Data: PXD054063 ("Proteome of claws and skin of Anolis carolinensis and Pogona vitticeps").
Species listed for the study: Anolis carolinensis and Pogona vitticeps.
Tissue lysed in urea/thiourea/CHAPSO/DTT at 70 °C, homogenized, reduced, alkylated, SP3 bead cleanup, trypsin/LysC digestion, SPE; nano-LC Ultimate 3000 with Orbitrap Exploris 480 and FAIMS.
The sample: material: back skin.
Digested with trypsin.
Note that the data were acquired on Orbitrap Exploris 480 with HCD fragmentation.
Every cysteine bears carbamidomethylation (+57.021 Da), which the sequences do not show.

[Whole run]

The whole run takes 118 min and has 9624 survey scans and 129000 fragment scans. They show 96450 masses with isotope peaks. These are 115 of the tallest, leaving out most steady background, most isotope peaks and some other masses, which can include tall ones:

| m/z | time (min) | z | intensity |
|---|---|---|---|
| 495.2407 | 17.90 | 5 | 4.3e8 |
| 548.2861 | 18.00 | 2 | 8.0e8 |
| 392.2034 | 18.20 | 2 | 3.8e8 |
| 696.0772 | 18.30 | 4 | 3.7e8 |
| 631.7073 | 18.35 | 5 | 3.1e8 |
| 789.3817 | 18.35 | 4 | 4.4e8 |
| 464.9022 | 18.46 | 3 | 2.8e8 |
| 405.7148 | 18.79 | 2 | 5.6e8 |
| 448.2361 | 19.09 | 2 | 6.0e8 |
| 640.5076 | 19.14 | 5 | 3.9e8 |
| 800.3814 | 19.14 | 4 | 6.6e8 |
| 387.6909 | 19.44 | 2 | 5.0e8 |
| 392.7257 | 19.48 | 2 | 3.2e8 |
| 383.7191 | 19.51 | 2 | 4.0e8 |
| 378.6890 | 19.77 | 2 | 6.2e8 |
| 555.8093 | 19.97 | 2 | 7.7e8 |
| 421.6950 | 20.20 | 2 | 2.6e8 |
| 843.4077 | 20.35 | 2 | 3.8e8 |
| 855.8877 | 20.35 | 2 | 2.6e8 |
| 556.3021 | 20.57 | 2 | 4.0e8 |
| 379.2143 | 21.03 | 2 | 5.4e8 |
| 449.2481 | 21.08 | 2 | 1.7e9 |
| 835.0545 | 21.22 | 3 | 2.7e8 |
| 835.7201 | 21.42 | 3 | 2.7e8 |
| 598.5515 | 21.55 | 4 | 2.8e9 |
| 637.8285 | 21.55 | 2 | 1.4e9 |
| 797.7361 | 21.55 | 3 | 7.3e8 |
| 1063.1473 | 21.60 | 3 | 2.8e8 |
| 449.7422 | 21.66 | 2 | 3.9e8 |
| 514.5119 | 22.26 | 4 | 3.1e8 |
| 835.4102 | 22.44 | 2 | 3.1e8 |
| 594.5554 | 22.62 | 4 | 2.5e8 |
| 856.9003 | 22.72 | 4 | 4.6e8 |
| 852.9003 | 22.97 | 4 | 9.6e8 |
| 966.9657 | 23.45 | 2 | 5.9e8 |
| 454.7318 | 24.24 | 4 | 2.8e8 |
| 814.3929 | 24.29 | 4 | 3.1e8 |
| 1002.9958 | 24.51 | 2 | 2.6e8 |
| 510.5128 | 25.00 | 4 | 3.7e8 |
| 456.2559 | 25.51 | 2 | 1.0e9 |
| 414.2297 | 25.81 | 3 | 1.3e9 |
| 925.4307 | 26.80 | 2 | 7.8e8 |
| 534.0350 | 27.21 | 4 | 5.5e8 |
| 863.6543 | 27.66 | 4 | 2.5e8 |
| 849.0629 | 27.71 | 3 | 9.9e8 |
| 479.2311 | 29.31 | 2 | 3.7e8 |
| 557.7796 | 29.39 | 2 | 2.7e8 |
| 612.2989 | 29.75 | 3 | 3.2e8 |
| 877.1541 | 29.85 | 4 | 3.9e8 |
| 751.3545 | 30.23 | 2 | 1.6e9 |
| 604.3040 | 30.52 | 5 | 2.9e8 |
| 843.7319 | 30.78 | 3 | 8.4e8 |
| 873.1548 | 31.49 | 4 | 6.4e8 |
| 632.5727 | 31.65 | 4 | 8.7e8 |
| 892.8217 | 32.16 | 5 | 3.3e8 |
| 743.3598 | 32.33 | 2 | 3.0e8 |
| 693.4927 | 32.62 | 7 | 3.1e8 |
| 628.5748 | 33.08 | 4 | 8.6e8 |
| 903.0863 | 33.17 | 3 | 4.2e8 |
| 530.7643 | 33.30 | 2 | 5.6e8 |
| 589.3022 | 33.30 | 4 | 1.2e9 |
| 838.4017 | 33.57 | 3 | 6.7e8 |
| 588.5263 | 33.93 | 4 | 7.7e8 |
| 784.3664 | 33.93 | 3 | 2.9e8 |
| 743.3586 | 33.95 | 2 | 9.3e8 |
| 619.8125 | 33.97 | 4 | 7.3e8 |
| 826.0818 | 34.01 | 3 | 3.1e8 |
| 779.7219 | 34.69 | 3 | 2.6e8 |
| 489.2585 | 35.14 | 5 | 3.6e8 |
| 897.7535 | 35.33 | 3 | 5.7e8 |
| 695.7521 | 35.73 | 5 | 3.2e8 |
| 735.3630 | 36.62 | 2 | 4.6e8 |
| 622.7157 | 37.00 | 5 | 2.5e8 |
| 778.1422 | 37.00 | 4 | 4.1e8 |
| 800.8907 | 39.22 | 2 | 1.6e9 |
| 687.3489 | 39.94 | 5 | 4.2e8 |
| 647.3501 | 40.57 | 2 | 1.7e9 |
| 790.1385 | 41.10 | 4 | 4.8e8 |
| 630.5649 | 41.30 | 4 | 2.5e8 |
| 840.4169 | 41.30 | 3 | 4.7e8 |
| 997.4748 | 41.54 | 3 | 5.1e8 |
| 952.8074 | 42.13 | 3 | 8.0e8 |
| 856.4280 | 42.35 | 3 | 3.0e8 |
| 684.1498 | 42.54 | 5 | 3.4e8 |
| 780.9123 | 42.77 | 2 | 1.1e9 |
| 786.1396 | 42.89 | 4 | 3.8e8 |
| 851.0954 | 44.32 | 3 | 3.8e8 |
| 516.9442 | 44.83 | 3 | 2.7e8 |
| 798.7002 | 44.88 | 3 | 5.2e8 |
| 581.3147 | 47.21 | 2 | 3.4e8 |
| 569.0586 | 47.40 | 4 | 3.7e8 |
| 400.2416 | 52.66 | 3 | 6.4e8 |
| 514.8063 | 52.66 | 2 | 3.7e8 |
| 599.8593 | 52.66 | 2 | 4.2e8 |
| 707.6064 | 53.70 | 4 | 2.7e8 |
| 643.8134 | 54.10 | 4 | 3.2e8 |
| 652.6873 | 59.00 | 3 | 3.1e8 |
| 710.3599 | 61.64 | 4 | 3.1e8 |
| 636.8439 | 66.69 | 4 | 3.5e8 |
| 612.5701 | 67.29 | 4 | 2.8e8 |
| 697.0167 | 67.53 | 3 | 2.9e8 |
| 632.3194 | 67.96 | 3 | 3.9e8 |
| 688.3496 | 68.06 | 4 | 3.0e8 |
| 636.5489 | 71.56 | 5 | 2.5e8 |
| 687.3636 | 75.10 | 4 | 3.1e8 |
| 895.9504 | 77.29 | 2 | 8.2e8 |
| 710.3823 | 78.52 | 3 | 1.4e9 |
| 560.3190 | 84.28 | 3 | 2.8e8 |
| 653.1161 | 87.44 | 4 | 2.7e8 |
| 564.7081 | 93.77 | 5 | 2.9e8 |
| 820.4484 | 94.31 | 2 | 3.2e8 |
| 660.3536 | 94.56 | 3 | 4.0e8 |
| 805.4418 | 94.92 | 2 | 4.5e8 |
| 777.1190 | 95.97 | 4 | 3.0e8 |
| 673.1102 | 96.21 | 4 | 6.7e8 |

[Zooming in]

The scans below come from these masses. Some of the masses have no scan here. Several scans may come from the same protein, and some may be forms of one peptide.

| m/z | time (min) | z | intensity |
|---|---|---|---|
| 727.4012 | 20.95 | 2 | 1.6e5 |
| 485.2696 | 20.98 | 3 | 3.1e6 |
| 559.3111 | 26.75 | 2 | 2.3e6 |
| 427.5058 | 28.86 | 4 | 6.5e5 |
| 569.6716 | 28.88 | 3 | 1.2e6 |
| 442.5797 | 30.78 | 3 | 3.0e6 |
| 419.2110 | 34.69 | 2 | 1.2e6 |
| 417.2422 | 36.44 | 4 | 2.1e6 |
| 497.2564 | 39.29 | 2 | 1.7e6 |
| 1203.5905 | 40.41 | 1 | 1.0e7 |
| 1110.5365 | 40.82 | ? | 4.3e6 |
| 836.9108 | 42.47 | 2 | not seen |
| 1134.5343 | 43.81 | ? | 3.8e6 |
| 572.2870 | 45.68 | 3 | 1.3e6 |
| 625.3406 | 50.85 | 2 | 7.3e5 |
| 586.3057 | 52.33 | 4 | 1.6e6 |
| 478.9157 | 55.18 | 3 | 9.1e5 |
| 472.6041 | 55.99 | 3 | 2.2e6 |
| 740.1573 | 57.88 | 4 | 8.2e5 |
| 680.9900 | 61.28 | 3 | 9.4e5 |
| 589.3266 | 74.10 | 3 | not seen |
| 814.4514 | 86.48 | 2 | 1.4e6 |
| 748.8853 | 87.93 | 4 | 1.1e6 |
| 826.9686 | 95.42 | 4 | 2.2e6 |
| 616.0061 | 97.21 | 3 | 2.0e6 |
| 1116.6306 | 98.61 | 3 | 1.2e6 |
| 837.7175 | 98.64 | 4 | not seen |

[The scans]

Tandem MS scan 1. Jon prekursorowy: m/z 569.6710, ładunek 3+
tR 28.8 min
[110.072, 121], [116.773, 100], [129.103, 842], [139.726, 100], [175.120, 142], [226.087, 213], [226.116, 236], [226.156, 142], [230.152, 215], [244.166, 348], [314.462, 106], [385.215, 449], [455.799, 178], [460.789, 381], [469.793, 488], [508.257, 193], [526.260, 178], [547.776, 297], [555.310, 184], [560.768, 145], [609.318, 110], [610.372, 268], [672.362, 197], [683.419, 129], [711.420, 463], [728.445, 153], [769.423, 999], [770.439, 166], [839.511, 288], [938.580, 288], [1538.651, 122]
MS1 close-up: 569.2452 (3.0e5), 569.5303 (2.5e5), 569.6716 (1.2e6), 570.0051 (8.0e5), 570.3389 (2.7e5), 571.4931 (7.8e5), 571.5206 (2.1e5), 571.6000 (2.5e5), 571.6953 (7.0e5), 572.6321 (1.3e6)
Leading candidate: SVRAPVTKVPAGGGSVPK 0.90
Explained peaks: y1-H2O (129.103) | y2-H2O (226.156) | internal-TK (230.152) | y2 (244.166) | y9^2 (385.215) | b9-H2O^2 (460.789) | b9^2 (469.793) | b6 (610.372) | y8 (672.362) | a7 (683.419) | b7 (711.420) | y9 (769.423) | b8 (839.511) | b9 (938.580)

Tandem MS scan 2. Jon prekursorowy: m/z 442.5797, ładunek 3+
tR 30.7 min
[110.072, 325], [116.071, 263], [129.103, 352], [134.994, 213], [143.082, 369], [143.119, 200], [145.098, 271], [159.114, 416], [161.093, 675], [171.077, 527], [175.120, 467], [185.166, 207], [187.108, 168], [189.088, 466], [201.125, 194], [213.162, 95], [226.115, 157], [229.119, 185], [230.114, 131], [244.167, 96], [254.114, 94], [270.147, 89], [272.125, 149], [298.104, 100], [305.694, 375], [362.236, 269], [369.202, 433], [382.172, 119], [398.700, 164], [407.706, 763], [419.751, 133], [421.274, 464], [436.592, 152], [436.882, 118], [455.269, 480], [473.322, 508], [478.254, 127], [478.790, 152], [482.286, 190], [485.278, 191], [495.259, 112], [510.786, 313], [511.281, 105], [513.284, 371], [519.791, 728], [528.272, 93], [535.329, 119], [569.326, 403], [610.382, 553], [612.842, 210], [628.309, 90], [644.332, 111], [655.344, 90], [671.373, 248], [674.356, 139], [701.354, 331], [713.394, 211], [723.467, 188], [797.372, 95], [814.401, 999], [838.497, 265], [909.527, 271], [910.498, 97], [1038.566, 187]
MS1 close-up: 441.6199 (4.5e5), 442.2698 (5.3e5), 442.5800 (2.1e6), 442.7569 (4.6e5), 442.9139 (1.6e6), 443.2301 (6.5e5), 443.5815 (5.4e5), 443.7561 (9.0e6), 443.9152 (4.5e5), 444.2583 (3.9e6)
Leading candidate: TSVEADIHGLRK 0.99
Explained peaks: imm(H) (110.072) | y1-H2O (129.103) | internal-SV-CO (159.114) | a2 (161.093) | b2-H2O (171.077) | internal-SV (187.108) | b2 (189.088) | internal-VE-CO (201.125) | internal-VE (229.119) | b3-H2O (270.147) | y5^2 (305.694) | y6^2 (362.236) | y7^2 (419.751) | y8^2 (455.269) | y4 (473.322) | y9-H2O^2 (510.786) | y9-NH3^2 (511.281) | y9^2 (519.791) | y10^2 (569.326) | y5 (610.382) | y11^2 (612.842) | y6 (723.467) | y7 (838.497) | y8 (909.527) | y9 (1038.566)

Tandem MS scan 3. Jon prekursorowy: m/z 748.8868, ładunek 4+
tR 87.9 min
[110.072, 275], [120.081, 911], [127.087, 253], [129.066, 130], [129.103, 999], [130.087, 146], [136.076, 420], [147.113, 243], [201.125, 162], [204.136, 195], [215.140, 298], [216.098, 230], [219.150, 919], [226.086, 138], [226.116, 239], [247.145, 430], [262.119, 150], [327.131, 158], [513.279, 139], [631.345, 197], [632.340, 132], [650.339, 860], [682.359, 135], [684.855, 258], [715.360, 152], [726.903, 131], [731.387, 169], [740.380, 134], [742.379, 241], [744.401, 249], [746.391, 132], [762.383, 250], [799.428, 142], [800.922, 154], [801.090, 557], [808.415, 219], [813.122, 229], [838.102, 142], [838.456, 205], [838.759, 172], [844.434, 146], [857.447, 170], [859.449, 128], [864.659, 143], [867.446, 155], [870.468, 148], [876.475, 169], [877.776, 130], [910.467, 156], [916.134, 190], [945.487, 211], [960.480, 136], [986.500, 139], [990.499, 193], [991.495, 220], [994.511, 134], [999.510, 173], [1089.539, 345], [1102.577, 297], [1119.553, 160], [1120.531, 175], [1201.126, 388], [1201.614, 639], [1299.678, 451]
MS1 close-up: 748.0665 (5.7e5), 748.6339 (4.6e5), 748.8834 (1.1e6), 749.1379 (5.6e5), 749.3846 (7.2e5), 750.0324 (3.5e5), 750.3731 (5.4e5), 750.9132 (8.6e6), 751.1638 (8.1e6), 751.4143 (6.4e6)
Leading candidate: VFNTEPEMFRIGGTIPIGSHFQEVTGK as its M+1 isotope 0.85
Explained peaks: imm(H) (110.072) | imm(F) (120.081) | y1-H2O (129.103) | y1-NH3 (130.087) | y1 (147.113) | y2 (204.136) | internal-GGT (216.098) | a2 (219.150) | b2 (247.145) | y12^2 (650.339) | y22^3 (801.090) | y7 (808.415) | y24^3 (877.776) | y8 (945.487) | y10 (1089.539) | y22^2 (1201.126) | y12 (1299.678)

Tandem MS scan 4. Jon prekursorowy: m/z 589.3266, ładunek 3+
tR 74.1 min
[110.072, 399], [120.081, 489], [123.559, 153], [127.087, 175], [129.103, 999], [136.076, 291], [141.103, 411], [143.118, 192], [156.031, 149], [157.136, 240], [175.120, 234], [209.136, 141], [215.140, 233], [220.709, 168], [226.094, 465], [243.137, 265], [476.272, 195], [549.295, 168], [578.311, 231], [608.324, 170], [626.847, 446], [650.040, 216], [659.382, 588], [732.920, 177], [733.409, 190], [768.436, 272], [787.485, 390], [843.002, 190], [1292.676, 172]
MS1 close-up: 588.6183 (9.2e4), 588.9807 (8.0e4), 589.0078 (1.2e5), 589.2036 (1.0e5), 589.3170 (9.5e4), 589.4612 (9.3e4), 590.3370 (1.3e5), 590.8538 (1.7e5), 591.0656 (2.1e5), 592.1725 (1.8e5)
Leading candidate: no confident match

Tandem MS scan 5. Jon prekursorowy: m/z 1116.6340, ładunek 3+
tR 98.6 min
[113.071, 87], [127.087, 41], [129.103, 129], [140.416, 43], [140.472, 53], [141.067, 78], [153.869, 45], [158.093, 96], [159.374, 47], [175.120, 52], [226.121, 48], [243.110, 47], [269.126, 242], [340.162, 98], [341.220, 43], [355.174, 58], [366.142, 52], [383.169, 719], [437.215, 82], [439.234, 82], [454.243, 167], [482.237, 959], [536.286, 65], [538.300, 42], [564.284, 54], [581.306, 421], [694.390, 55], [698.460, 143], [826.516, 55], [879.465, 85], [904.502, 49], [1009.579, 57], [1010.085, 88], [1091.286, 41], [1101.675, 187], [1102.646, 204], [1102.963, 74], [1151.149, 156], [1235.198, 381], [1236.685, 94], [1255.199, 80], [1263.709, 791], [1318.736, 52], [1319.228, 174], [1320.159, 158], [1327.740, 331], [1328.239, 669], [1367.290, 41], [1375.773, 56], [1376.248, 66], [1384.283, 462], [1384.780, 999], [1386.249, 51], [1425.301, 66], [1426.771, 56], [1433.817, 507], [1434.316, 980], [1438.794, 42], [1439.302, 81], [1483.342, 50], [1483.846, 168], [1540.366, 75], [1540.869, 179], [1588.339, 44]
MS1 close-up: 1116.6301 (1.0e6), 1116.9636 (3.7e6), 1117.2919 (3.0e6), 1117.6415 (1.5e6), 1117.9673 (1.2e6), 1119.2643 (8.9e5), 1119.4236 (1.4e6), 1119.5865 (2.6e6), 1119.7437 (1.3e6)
Leading candidate: (carb)-PQNVVLQGPAPWGFRLTGGIDFKQPLIISR 0.40
Explained peaks: a1 (113.071) | b1 (141.067) | y1-NH3 (158.093) | y1 (175.120) | internal-QP (226.121) | internal-QN (243.110) | b2 (269.126) | y6-NH3^2 (341.220) | a3 (355.174) | b3-NH3 (366.142) | b3 (383.169) | a4 (454.243) | b4 (482.237) | b5-NH3 (564.284) | b5 (581.306) | b6 (694.390) | y6 (698.460) | y7 (826.516) | b8 (879.465) | y18^2 (1009.579) | y18^2 isotope (1010.085) | y9 (1101.675) | y20^2 (1151.149) | y22^2 (1235.198) | y23-NH3^2 (1255.199) | y23^2 (1263.709) | y24-H2O^2 (1318.736) | y24-NH3^2 (1319.228) | y24^2 (1327.740) | y24^2 isotope (1328.239) | y25-NH3^2 (1375.773) | y25^2 (1384.283) | y25^2 isotope (1384.780) | y26-NH3^2 (1425.301) | y26^2 (1433.817) | y26^2 isotope (1434.316) | y27^2 (1483.342) | y27^2 isotope (1483.846) | y28^2 (1540.366) | y28^2 isotope (1540.869)

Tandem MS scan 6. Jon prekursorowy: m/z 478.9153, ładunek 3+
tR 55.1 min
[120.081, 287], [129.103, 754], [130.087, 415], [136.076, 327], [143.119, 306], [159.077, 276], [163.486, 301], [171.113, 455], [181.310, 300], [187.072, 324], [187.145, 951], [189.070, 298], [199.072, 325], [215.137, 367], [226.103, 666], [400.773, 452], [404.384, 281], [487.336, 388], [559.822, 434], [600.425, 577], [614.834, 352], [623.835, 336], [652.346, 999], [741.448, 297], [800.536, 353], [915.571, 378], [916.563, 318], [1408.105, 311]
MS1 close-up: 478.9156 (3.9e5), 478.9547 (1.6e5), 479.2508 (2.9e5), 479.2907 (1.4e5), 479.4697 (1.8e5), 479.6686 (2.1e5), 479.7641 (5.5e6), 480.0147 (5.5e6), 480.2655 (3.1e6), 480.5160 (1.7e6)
Leading candidate: MGESDDSILRLAK 0.99
Explained peaks: y1-H2O (129.103) | y1-NH3 (130.087) | b2 (189.070) | y7^2 (400.773) | y4 (487.336) | y5 (600.425) | y11-H2O^2 (614.834) | y11^2 (623.835) | y12^2 (652.346) | y7 (800.536) | y8 (915.571)

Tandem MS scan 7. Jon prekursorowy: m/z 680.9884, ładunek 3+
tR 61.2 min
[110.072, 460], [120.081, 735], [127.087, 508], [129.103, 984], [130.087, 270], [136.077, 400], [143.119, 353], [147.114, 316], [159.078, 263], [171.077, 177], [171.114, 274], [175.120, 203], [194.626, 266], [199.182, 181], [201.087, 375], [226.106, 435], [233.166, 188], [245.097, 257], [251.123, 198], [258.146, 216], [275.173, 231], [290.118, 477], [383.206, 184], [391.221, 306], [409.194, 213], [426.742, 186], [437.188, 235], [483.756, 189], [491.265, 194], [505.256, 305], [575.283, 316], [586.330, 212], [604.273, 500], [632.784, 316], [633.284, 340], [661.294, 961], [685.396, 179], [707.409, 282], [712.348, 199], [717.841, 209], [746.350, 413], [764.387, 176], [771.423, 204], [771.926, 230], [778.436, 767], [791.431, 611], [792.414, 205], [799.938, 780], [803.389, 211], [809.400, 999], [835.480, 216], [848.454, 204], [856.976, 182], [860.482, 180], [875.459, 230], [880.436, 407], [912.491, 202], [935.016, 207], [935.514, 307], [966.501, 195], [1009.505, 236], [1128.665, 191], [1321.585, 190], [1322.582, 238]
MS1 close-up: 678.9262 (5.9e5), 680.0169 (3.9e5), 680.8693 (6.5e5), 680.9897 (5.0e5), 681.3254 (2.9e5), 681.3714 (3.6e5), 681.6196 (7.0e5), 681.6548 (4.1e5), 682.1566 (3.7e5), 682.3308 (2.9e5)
Leading candidate: SAMFLGIGGPDDAPHGQNEK 0.99
Explained peaks: imm(H) (110.072) | imm(F) (120.081) | y1-H2O (129.103) | y1-NH3 (130.087) | y1 (147.114) | b2 (159.078) | y4-NH3^2 (251.123) | y2-H2O (258.146) | b3 (290.118) | a4 (409.194) | b4 (437.188) | y5 (575.283) | y11^2 (604.273) | y12^2 (632.784) | y12^2 isotope (633.284) | y13^2 (661.294) | y6 (712.348) | y14^2 (717.841) | y15^2 (746.350) | y7 (809.400) | y8 (880.436) | y13 (1321.585) | y13 isotope (1322.582)

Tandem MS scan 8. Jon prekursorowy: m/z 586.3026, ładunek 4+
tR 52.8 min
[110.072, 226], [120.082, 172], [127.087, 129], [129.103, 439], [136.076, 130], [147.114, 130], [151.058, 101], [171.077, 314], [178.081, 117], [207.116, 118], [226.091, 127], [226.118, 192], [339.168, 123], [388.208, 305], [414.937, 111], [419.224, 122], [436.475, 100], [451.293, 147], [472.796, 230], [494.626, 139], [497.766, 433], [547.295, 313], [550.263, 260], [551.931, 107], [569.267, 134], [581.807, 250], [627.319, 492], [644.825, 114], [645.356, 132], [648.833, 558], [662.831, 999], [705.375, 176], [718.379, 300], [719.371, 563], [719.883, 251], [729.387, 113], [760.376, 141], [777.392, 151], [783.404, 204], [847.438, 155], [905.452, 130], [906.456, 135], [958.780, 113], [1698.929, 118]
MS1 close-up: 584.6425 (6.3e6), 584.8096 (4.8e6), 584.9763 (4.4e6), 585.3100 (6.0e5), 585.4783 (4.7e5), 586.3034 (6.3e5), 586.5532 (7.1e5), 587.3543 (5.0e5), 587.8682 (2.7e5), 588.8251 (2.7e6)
Leading candidate: IRGRDQGPNVCALQQVMGTNK 0.99
Explained peaks: b2-NH3^2 (127.087) | y1-H2O (129.103) | y1 (147.114) | y4 (419.224) | b9^2 (497.766) | b10^2 (547.295) | y5 (550.263) | precursor-H2O^4 (581.807) | b11^2 (627.319) | b12^2 (662.831) | b13^2 (719.371) | y7-NH3 (760.376) | y7 (777.392) | b14^2 (783.404) | b15^2 (847.438) | y8 (905.452) | y8 isotope (906.456)

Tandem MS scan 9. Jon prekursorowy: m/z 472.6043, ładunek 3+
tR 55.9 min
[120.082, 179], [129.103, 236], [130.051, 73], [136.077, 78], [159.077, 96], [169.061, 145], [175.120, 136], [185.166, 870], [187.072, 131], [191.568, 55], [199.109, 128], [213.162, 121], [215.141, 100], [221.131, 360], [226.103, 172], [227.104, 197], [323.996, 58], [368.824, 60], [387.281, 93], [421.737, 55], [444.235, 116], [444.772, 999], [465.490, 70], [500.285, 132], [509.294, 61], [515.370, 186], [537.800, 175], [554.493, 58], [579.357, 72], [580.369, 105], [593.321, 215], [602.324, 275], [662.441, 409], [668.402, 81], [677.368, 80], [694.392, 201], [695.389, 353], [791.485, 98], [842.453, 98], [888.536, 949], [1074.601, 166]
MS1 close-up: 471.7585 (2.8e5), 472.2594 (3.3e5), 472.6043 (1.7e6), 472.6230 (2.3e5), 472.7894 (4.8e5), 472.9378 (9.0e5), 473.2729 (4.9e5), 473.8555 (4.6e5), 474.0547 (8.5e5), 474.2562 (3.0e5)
Leading candidate: VIEGEPEFKLVR 0.99
Explained peaks: imm(F) (120.082) | internal-EG-CO (159.077) | internal-EG-H2O (169.061) | y1 (175.120) | a2 (185.166) | internal-EG (187.072) | internal-EP-CO (199.109) | b2 (213.162) | internal-EP (227.104) | y7^2 (444.772) | y8-H2O^2 (500.285) | y8^2 (509.294) | y4 (515.370) | y9^2 (537.800) | y10-H2O^2 (593.321) | y10^2 (602.324) | y5 (662.441) | y6 (791.485) | y7 (888.536) | y9 (1074.601)

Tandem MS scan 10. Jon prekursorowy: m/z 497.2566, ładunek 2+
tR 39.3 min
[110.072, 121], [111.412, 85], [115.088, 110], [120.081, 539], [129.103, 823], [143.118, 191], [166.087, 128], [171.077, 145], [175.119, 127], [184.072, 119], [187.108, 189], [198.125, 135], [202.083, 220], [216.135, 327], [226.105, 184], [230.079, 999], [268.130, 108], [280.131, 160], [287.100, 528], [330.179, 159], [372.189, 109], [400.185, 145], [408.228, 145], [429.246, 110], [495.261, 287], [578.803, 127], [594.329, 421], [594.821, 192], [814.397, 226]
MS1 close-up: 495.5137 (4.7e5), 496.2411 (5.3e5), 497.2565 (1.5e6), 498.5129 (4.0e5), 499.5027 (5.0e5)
Leading candidate: NDGIVSKNF 0.99
Explained peaks: imm(F) (120.081) | y1 (166.087) | internal-VS (187.108) | internal-SK-H2O (198.125) | a2 (202.083) | internal-SK (216.135) | b2 (230.079) | y2 (280.131) | b3 (287.100) | internal-SKN (330.179) | a4 (372.189) | b4 (400.185) | y3 (408.228) | internal-VSKN (429.246) | y4 (495.261) | y5 (594.329)

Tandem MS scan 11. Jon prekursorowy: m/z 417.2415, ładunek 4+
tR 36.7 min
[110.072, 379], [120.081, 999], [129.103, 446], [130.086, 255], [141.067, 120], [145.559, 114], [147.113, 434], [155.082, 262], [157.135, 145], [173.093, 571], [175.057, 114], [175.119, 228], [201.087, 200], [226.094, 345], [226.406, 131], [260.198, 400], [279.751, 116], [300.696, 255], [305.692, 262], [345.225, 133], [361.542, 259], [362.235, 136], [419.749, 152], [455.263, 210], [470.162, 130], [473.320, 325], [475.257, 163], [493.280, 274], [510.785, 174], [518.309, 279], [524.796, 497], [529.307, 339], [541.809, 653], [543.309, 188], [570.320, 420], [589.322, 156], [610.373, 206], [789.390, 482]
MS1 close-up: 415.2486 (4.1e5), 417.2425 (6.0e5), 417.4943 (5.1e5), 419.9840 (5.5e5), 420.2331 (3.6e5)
Relative to scan 2, this peptide measures about 340.22 Da heavier. The peaks in common include scan 2's y4, y5, y5^2, y6^2, y7^2 and y8^2. Moved by the same mass: scan 2's b2 to 529.307 (b5 here).
Leading candidate: ALRTSVEADIHGLRK 0.99
Explained peaks: imm(H) (110.072) | y1-H2O (129.103) | y1-NH3 (130.086) | y1 (147.113) | a2 (157.135) | y5^2 (305.692) | y6^2 (362.235) | y7^2 (419.749) | y8^2 (455.263) | y4 (473.320) | y9-H2O^2 (510.785) | b5 (529.307) | y5 (610.373)

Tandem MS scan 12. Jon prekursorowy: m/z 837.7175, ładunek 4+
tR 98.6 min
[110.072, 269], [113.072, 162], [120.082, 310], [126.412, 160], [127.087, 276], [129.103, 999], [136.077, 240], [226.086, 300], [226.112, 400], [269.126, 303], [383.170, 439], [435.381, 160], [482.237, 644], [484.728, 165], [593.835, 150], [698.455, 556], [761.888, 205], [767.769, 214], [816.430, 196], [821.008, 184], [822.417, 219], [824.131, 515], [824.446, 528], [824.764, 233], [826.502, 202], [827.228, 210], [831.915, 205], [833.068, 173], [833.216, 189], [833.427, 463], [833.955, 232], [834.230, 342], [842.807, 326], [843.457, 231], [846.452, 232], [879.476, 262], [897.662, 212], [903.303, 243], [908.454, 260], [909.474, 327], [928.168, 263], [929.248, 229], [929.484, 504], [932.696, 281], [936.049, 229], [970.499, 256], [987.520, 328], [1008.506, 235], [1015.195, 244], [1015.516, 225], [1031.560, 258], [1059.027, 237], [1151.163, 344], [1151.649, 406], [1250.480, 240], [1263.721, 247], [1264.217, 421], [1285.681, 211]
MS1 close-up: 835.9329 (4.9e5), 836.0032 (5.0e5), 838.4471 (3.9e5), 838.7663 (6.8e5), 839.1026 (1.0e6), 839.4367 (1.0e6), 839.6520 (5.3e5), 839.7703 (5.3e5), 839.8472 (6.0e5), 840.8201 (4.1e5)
Leading candidate: (carb)-PQNVVLQGPAPWGFRLTGGIDFKQPLIISR 0.40
Explained peaks: a1 (113.072) | imm(F) (120.082) | b2 (269.126) | b3 (383.170) | b4 (482.237) | y6 (698.455) | y20^3 (767.769) | y7 (826.502) | precursor-H2O^4 (833.216) | y23^3 (842.807) | b8 (879.476) | y20^2 (1151.163) | y23^2 (1263.721) | y23^2 isotope (1264.217)

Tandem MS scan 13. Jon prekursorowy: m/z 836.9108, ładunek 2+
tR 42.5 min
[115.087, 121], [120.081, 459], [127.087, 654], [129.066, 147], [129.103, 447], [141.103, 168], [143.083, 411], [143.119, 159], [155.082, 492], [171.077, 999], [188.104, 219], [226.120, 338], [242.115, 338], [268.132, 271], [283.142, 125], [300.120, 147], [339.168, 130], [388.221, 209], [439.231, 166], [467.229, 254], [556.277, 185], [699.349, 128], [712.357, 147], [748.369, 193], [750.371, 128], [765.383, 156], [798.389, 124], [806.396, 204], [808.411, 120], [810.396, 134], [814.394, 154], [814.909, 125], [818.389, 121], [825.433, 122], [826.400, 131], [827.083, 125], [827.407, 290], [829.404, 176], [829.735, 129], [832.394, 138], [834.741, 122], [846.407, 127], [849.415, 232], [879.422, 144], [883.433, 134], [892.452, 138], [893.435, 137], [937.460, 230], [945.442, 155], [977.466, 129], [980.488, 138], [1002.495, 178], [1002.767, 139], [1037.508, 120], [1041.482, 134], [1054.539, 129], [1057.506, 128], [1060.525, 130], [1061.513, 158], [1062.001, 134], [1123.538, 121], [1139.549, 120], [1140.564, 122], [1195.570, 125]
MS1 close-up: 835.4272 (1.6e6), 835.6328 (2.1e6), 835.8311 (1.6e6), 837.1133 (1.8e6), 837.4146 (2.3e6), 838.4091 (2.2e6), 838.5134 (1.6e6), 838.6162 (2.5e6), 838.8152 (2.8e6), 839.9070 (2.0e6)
Leading candidate: none found

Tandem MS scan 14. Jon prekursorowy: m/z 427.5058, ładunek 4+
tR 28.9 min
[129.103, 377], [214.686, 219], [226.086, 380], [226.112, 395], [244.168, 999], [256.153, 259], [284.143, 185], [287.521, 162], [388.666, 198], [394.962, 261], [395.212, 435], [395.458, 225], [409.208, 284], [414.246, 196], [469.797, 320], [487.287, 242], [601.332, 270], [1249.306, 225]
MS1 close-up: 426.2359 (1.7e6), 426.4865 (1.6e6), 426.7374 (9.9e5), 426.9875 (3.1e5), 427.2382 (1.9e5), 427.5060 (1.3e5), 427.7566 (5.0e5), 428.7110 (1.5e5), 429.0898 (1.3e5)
Leading candidate: SVRAPVTKVPAGGGSVPK 0.90
Explained peaks: y1-H2O (129.103) | y2 (244.168) | b5^2 (256.153) | b4 (414.246) | b9^2 (469.797) | y5 (487.287) | y7 (601.332)

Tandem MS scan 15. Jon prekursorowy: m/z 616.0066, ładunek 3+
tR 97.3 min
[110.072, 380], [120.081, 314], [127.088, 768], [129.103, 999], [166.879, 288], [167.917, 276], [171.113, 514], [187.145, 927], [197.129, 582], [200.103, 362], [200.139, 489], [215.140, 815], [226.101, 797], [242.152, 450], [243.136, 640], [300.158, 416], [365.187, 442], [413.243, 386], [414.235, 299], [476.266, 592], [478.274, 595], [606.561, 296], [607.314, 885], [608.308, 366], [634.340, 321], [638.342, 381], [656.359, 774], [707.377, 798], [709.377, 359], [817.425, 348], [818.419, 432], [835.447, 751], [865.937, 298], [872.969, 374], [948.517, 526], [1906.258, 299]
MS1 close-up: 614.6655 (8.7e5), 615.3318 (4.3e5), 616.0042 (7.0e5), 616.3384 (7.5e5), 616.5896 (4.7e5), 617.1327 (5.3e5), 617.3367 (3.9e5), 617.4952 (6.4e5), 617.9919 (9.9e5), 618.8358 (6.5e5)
Leading candidate: TLQALEIELQTQLSMK 0.99
Explained peaks: y1-H2O (129.103) | a2 (187.145) | b2-H2O (197.129) | internal-QA (200.103) | b2 (215.140) | internal-LQ (242.152) | internal-LE (243.136) | y3 (365.187) | b4 (414.235) | y4 (478.274) | b6-H2O (638.342) | b6 (656.359) | y6 (707.377) | y7-H2O (817.425) | y7-NH3 (818.419) | y7 (835.447) | y15^2 (872.969) | y8 (948.517)

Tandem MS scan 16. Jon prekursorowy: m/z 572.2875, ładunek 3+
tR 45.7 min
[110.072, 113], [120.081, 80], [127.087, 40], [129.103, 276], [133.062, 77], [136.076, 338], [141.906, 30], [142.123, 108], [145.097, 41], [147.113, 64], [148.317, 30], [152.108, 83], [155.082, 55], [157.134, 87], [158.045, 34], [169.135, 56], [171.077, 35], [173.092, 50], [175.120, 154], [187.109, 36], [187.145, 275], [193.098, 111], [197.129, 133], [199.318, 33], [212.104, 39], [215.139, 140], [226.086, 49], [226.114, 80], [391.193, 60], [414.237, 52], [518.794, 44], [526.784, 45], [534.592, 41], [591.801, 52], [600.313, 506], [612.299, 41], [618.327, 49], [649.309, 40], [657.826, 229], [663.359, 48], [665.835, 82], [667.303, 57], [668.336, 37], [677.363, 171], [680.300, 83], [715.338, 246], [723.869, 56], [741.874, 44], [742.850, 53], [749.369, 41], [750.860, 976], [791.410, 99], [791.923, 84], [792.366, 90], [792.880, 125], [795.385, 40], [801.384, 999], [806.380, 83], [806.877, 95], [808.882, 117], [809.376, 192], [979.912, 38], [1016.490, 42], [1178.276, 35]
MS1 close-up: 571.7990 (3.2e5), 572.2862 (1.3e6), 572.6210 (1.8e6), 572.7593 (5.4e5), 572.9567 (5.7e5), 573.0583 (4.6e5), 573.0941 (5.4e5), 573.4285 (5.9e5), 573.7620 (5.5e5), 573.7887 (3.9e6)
Leading candidate: LTADDFRTKFESER 0.99
Explained peaks: imm(F) (120.081) | internal-TA-CO (145.097) | internal-TA-H2O (155.082) | internal-TA (173.092) | y1 (175.120) | a2 (187.145) | b2-H2O (197.129) | b2 (215.139) | y3 (391.193) | y8^2 (526.784) | y13^3 (534.592) | y9-NH3^2 (591.801) | y9^2 (600.313) | y10-NH3^2 (649.309) | y10^2 (657.826) | y5 (667.303) | y11^2 (715.338) | y12^2 (750.860) | y13-H2O^2 (792.366) | y13-NH3^2 (792.880) | y13^2 (801.384)

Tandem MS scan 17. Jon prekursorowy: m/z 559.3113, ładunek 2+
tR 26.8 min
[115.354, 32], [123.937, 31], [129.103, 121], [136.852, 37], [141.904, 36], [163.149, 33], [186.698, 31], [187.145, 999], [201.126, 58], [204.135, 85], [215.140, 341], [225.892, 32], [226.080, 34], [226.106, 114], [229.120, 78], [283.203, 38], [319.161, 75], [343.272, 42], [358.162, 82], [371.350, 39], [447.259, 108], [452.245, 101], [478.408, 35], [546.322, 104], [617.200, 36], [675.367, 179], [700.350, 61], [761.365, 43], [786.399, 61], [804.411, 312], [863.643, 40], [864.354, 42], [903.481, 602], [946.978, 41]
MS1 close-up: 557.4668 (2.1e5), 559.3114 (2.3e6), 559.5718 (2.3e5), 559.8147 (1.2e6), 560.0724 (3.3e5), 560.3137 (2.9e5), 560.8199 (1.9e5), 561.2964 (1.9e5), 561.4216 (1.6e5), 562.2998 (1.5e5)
Leading candidate: TIVEEVKDGK 0.99
Explained peaks: y1-H2O (129.103) | a2 (187.145) | internal-VE-CO (201.126) | y2 (204.135) | b2 (215.140) | internal-VE (229.120) | y3 (319.161) | internal-VEE (358.162) | y4 (447.259) | y8^2 (452.245) | y5 (546.322) | y6 (675.367) | y7-H2O (786.399) | y7 (804.411) | y8 (903.481)

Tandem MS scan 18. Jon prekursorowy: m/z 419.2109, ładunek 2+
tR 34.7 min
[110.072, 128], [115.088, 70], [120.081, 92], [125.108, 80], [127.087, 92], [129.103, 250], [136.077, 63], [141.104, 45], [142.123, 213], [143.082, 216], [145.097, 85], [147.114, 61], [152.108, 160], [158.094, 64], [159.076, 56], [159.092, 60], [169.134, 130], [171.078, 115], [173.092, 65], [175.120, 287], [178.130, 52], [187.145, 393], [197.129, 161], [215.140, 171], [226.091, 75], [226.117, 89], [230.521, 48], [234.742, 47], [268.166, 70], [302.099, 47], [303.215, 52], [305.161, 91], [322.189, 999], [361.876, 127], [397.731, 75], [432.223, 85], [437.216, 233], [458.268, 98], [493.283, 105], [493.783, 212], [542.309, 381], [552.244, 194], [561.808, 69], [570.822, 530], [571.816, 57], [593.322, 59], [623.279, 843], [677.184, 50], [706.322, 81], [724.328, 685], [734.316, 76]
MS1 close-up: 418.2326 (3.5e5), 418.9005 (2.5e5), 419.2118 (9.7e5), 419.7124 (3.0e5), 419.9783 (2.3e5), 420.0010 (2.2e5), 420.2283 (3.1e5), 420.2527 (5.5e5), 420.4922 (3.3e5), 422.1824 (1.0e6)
Leading candidate: LTADDFR 0.99
Explained peaks: imm(F) (120.081) | internal-TA-CO (145.097) | y1-NH3 (158.094) | internal-TA (173.092) | y1 (175.120) | a2 (187.145) | b2-H2O (197.129) | b2 (215.140) | b3-H2O (268.166) | internal-ADD (302.099) | y2-NH3 (305.161) | y2 (322.189) | y3 (437.216) | y4 (552.244) | y5 (623.279) | y6-H2O (706.322) | y6 (724.328)

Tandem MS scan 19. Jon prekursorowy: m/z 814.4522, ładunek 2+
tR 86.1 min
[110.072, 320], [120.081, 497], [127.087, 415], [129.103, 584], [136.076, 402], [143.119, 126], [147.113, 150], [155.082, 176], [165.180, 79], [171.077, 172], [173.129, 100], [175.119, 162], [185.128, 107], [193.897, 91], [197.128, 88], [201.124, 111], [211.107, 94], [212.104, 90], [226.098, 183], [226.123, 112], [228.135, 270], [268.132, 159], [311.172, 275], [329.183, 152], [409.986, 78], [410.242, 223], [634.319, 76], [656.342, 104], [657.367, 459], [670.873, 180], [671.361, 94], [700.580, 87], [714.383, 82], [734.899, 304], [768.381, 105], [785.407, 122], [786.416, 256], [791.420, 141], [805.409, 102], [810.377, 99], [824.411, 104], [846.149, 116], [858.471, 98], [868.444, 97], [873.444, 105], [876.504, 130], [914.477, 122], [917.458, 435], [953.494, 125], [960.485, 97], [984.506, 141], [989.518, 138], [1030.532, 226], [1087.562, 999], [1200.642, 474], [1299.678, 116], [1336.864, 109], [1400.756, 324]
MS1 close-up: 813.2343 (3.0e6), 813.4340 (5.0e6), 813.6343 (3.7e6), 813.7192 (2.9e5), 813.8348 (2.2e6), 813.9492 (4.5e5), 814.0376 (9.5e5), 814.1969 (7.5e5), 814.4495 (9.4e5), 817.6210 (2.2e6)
Leading candidate: VQTVLGLMEPSQLGR 0.99
Explained peaks: y1 (175.119) | b2-NH3 (211.107) | b2 (228.135) | b3-H2O (311.172) | b3 (329.183) | b4-H2O (410.242) | y6 (657.367) | y7 (786.416) | y8 (917.458) | y9 (1030.532) | y10 (1087.562) | y11 (1200.642) | y13 (1400.756)

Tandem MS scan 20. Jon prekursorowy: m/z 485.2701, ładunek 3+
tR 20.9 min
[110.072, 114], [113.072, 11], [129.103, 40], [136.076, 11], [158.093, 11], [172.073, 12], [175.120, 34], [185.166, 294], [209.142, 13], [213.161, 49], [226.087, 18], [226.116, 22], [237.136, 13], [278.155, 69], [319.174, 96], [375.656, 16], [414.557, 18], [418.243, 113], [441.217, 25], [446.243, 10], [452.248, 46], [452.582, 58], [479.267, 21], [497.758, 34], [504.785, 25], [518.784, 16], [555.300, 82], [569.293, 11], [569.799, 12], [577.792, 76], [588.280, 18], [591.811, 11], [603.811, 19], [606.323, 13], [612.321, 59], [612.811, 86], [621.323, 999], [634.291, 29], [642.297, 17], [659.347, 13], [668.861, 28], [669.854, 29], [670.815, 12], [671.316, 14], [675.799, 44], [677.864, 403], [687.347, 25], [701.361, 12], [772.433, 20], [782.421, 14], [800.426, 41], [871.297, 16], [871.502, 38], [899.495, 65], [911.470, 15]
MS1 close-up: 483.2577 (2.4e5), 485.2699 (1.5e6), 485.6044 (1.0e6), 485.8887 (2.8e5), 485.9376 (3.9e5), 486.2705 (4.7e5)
Leading candidate: VISSREQVHVSGR 0.99
Explained peaks: imm(H) (110.072) | y1-NH3 (158.093) | y1 (175.120) | a2 (185.166) | internal-VH-CO (209.142) | b2 (213.161) | internal-VH (237.136) | y5^2 (278.155) | y3 (319.174) | y4 (418.243) | y12^3 (452.248) | y12^3 isotope (452.582) | precursor-H2O^3 (479.267) | b9^2 (518.784) | y5 (555.300) | y10-NH3^2 (569.293) | y10-NH3^2 isotope (569.799) | y11-H2O^2 (612.321) | y11-NH3^2 (612.811) | y11^2 (621.323) | y12-H2O^2 (668.861) | y12^2 (677.864) | a7 (772.433) | y7 (782.421) | b7 (800.426) | a8 (871.502) | b8 (899.495) | y8 (911.470)

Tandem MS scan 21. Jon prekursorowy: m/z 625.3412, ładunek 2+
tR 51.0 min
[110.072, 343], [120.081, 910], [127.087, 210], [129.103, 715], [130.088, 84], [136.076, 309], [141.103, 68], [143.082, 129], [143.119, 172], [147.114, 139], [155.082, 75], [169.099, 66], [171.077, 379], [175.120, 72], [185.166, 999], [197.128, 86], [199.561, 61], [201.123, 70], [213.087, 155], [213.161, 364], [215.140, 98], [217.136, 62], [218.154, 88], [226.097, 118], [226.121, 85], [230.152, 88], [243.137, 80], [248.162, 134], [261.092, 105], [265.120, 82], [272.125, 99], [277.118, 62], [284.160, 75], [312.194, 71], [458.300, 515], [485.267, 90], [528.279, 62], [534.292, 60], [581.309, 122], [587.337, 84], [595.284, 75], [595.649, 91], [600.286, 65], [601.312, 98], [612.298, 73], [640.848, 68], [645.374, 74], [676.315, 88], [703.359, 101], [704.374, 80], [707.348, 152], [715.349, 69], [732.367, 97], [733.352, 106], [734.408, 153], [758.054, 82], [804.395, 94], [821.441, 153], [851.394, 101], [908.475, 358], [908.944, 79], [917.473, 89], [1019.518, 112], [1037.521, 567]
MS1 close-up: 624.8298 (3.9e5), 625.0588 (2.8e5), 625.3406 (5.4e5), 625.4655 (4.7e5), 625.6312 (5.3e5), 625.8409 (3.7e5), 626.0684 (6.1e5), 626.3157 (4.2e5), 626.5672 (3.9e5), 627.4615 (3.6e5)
Leading candidate: VIESSFEPITK 0.99
Explained peaks: imm(F) (120.081) | y1-H2O (129.103) | y1-NH3 (130.088) | y1 (147.114) | a2 (185.166) | internal-IT-H2O (197.128) | b2 (213.161) | internal-IT (215.140) | y2-H2O (230.152) | internal-IE (243.137) | y2 (248.162) | internal-FE (277.118) | internal-PIT (312.194) | y4 (458.300) | y5 (587.337) | y6 (734.408) | y7 (821.441) | y8 (908.475) | y9-H2O (1019.518) | y9 (1037.521)

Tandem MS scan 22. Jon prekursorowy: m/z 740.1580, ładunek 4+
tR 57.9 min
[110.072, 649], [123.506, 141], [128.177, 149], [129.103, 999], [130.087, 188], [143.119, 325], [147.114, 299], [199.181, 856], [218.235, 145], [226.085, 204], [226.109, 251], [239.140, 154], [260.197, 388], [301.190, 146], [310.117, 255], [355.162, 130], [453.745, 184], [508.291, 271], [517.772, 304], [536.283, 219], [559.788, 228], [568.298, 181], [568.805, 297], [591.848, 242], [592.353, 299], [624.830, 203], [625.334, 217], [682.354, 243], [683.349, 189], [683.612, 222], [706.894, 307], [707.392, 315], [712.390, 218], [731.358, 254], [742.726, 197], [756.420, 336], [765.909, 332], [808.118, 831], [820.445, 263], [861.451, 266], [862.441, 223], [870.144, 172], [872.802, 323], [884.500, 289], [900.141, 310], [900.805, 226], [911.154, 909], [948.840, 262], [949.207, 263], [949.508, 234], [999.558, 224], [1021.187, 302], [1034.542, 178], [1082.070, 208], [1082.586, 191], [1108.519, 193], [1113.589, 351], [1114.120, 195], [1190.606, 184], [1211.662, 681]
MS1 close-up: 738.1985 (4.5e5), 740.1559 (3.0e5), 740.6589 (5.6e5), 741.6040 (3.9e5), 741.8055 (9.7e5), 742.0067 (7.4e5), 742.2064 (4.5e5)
Leading candidate: IIDGHPVEVTEKQVTEERIIQGPELK 0.99
Explained peaks: imm(H) (110.072) | y1-H2O (129.103) | y1-NH3 (130.087) | y1 (147.114) | a2 (199.181) | y2 (260.197) | internal-DGH (310.117) | a5 (508.291) | b5 (536.283) | y10^2 (591.848) | y10^2 isotope (592.353) | y24^4 (683.612) | y12^2 (706.894) | y12^2 isotope (707.392) | y19^3 (742.726) | y13^2 (756.420) | y21^3 (808.118) | y14^2 (820.445) | b8 (861.451) | y23^3 (872.802) | y15^2 (884.500) | b24^3 (900.141) | y24^3 (911.154) | y25^3 (948.840) | y17^2 (999.558) | y19^2 (1113.589) | b11 (1190.606) | y21^2 (1211.662)

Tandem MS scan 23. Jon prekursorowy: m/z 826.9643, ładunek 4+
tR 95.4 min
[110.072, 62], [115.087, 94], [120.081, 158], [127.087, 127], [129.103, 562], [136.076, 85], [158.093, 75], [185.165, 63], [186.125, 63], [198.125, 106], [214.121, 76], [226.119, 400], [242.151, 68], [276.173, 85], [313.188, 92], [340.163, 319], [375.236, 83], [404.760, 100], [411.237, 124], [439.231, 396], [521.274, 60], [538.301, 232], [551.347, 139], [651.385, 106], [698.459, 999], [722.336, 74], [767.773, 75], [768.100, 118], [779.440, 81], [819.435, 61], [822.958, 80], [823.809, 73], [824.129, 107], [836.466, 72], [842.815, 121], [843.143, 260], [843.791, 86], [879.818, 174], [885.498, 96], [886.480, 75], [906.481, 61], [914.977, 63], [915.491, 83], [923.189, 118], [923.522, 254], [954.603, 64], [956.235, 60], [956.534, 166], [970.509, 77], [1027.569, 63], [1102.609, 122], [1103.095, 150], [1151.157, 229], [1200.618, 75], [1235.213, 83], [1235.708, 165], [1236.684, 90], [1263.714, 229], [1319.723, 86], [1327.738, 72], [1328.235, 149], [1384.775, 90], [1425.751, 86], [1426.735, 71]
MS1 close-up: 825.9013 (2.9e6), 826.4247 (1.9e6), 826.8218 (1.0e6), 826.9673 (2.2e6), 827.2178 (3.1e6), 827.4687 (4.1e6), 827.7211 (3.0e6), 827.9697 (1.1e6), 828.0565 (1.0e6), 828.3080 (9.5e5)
Leading candidate: PQNVVLQGPAPWGFRLTGGIDFKQPLIISR 0.90
Explained peaks: imm(F) (120.081) | y1-NH3 (158.093) | internal-NV-CO (186.125) | a2 (198.125) | internal-NV (214.121) | b2 (226.119) | internal-LQ (242.151) | internal-FK (276.173) | internal-NVV (313.188) | b3 (340.163) | y3 (375.236) | y7-H2O^2 (404.760) | a4 (411.237) | b4 (439.231) | b5-NH3 (521.274) | b5 (538.301) | y9^2 (551.347) | b6 (651.385) | y6 (698.459) | y20^3 (767.773) | y20^3 isotope (768.100) | b7 (779.440) | b8-NH3 (819.435) | y22^3 (823.809) | b8 (836.466) | y23^3 (842.815) | y23^3 isotope (843.143) | y24^3 (885.498) | b9-H2O (915.491) | y25^3 (923.189) | y25^3 isotope (923.522) | y8 (954.603) | y19^2 (1102.609) | y20^2 (1151.157) | y22^2 (1235.213) | y22^2 isotope (1235.708) | y23^2 (1263.714) | y24^2 (1327.738) | y24^2 isotope (1328.235)

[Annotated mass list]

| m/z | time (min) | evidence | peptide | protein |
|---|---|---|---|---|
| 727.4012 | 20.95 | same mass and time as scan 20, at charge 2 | VISSREQVHVSGR | Keratin, type I cytoskeletal 14 (A0ABM5GRT0) (or a close relative) |
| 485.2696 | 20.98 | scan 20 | VISSREQVHVSGR | Keratin, type I cytoskeletal 14 (A0ABM5GRT0) (or a close relative) |
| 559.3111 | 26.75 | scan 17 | TIVEEVKDGK | Keratin, type I cytoskeletal 14 (A0ABM5GRT0) (or a close relative) |
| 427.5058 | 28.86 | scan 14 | SVRAPVTKVPAGGGSVPK | PDLIM3 |
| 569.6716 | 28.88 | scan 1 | SVRAPVTKVPAGGGSVPK | PDLIM3 |
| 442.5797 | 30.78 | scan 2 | TSVEADIHGLRK | Keratin, type I cytoskeletal 14 (A0ABM5GRT0) (or a close relative) |
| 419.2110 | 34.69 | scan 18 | LTADDFR | Keratin, type I cytoskeletal 14 (A0ABM5GRT0) (or a close relative) |
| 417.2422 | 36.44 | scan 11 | ALRTSVEADIHGLRK | Keratin, type I cytoskeletal 14 (A0ABM5GRT0) (or a close relative) |
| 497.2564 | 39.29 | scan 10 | NDGIVSKNF | RPS21 |
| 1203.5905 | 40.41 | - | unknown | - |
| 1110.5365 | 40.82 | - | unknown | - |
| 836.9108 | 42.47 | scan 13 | unknown | - |
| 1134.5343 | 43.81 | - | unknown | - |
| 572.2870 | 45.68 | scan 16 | LTADDFRTKFESER | Keratin, type I cytoskeletal 14 (A0ABM5GRT0) (or a close relative) |
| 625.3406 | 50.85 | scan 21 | VIESSFEPITK | POSTN |
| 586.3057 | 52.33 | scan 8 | IRGRDQGPNVCALQQVMGTNK | POSTN |
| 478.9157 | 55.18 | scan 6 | MGESDDSILRLAK | RPS21 |
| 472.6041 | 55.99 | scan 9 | VIEGEPEFKLVR | POSTN |
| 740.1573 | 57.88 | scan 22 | IIDGHPVEVTEKQVTEERIIQGPELK | POSTN |
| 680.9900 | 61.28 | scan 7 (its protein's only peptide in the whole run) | SAMFLGIGGPDDAPHGQNEK | Cytosolic non-specific dipeptidase-like isoform X1 (A0ABM5GB29) (rests on one peptide) |
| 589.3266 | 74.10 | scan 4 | unknown | - |
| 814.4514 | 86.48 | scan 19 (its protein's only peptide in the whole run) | VQTVLGLMEPSQLGR | PTER (rests on one peptide) |
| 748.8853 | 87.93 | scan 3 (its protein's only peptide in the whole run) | VFNTEPEMFRIGGTIPIGSHFQEVTGK as its M+1 isotope | Cytosolic non-specific dipeptidase-like isoform X1 (A0ABM5GB29) (rests on one peptide) |
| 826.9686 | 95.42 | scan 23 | PQNVVLQGPAPWGFRLTGGIDFKQPLIISR | PDLIM3 |
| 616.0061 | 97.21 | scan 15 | TLQALEIELQTQLSMK | Keratin, type I cytoskeletal 14 (A0ABM5GRT0) (or a close relative) |
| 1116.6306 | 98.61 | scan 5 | (carb)-PQNVVLQGPAPWGFRLTGGIDFKQPLIISR (only a guess) | PDLIM3, if the peptide is right |
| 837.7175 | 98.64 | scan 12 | (carb)-PQNVVLQGPAPWGFRLTGGIDFKQPLIISR (only a guess) | PDLIM3, if the peptide is right |

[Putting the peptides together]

- Scans 1, 14 and 23: 2 peptides of PDZ and LIM domain protein 3 (PDLIM3, A0A6J0UD35). These scans cover residues 2-31 and 272-289 of its 363 residues. Scans 5 and 12 may belong here too.
- Scans 2, 11, 15, 16, 17, 18 and 20: 7 peptides of Keratin, type I cytoskeletal 14 (LOC110074898, A0ABM5GRT0). These scans cover residues 180-208, 322-337 and 427-449 of its 449 residues.
- Scans 3 and 7: 2 peptides of Cytosolic non-specific dipeptidase-like isoform X1 (LOC110083373, A0ABM5GB29). These scans cover residues 430-476 of its 499 residues.
- Scans 6 and 10: 2 peptides of 40S ribosomal protein S21 (RPS21, A0A6J0USW5). These scans cover residues 62-83 of its 83 residues.
- Scans 8, 9, 21 and 22: 4 peptides of Periostin isoform X1 (POSTN, A0A6J0V8B5). These scans cover residues 33-53, 683-693, 724-735 and 756-781 of its 896 residues.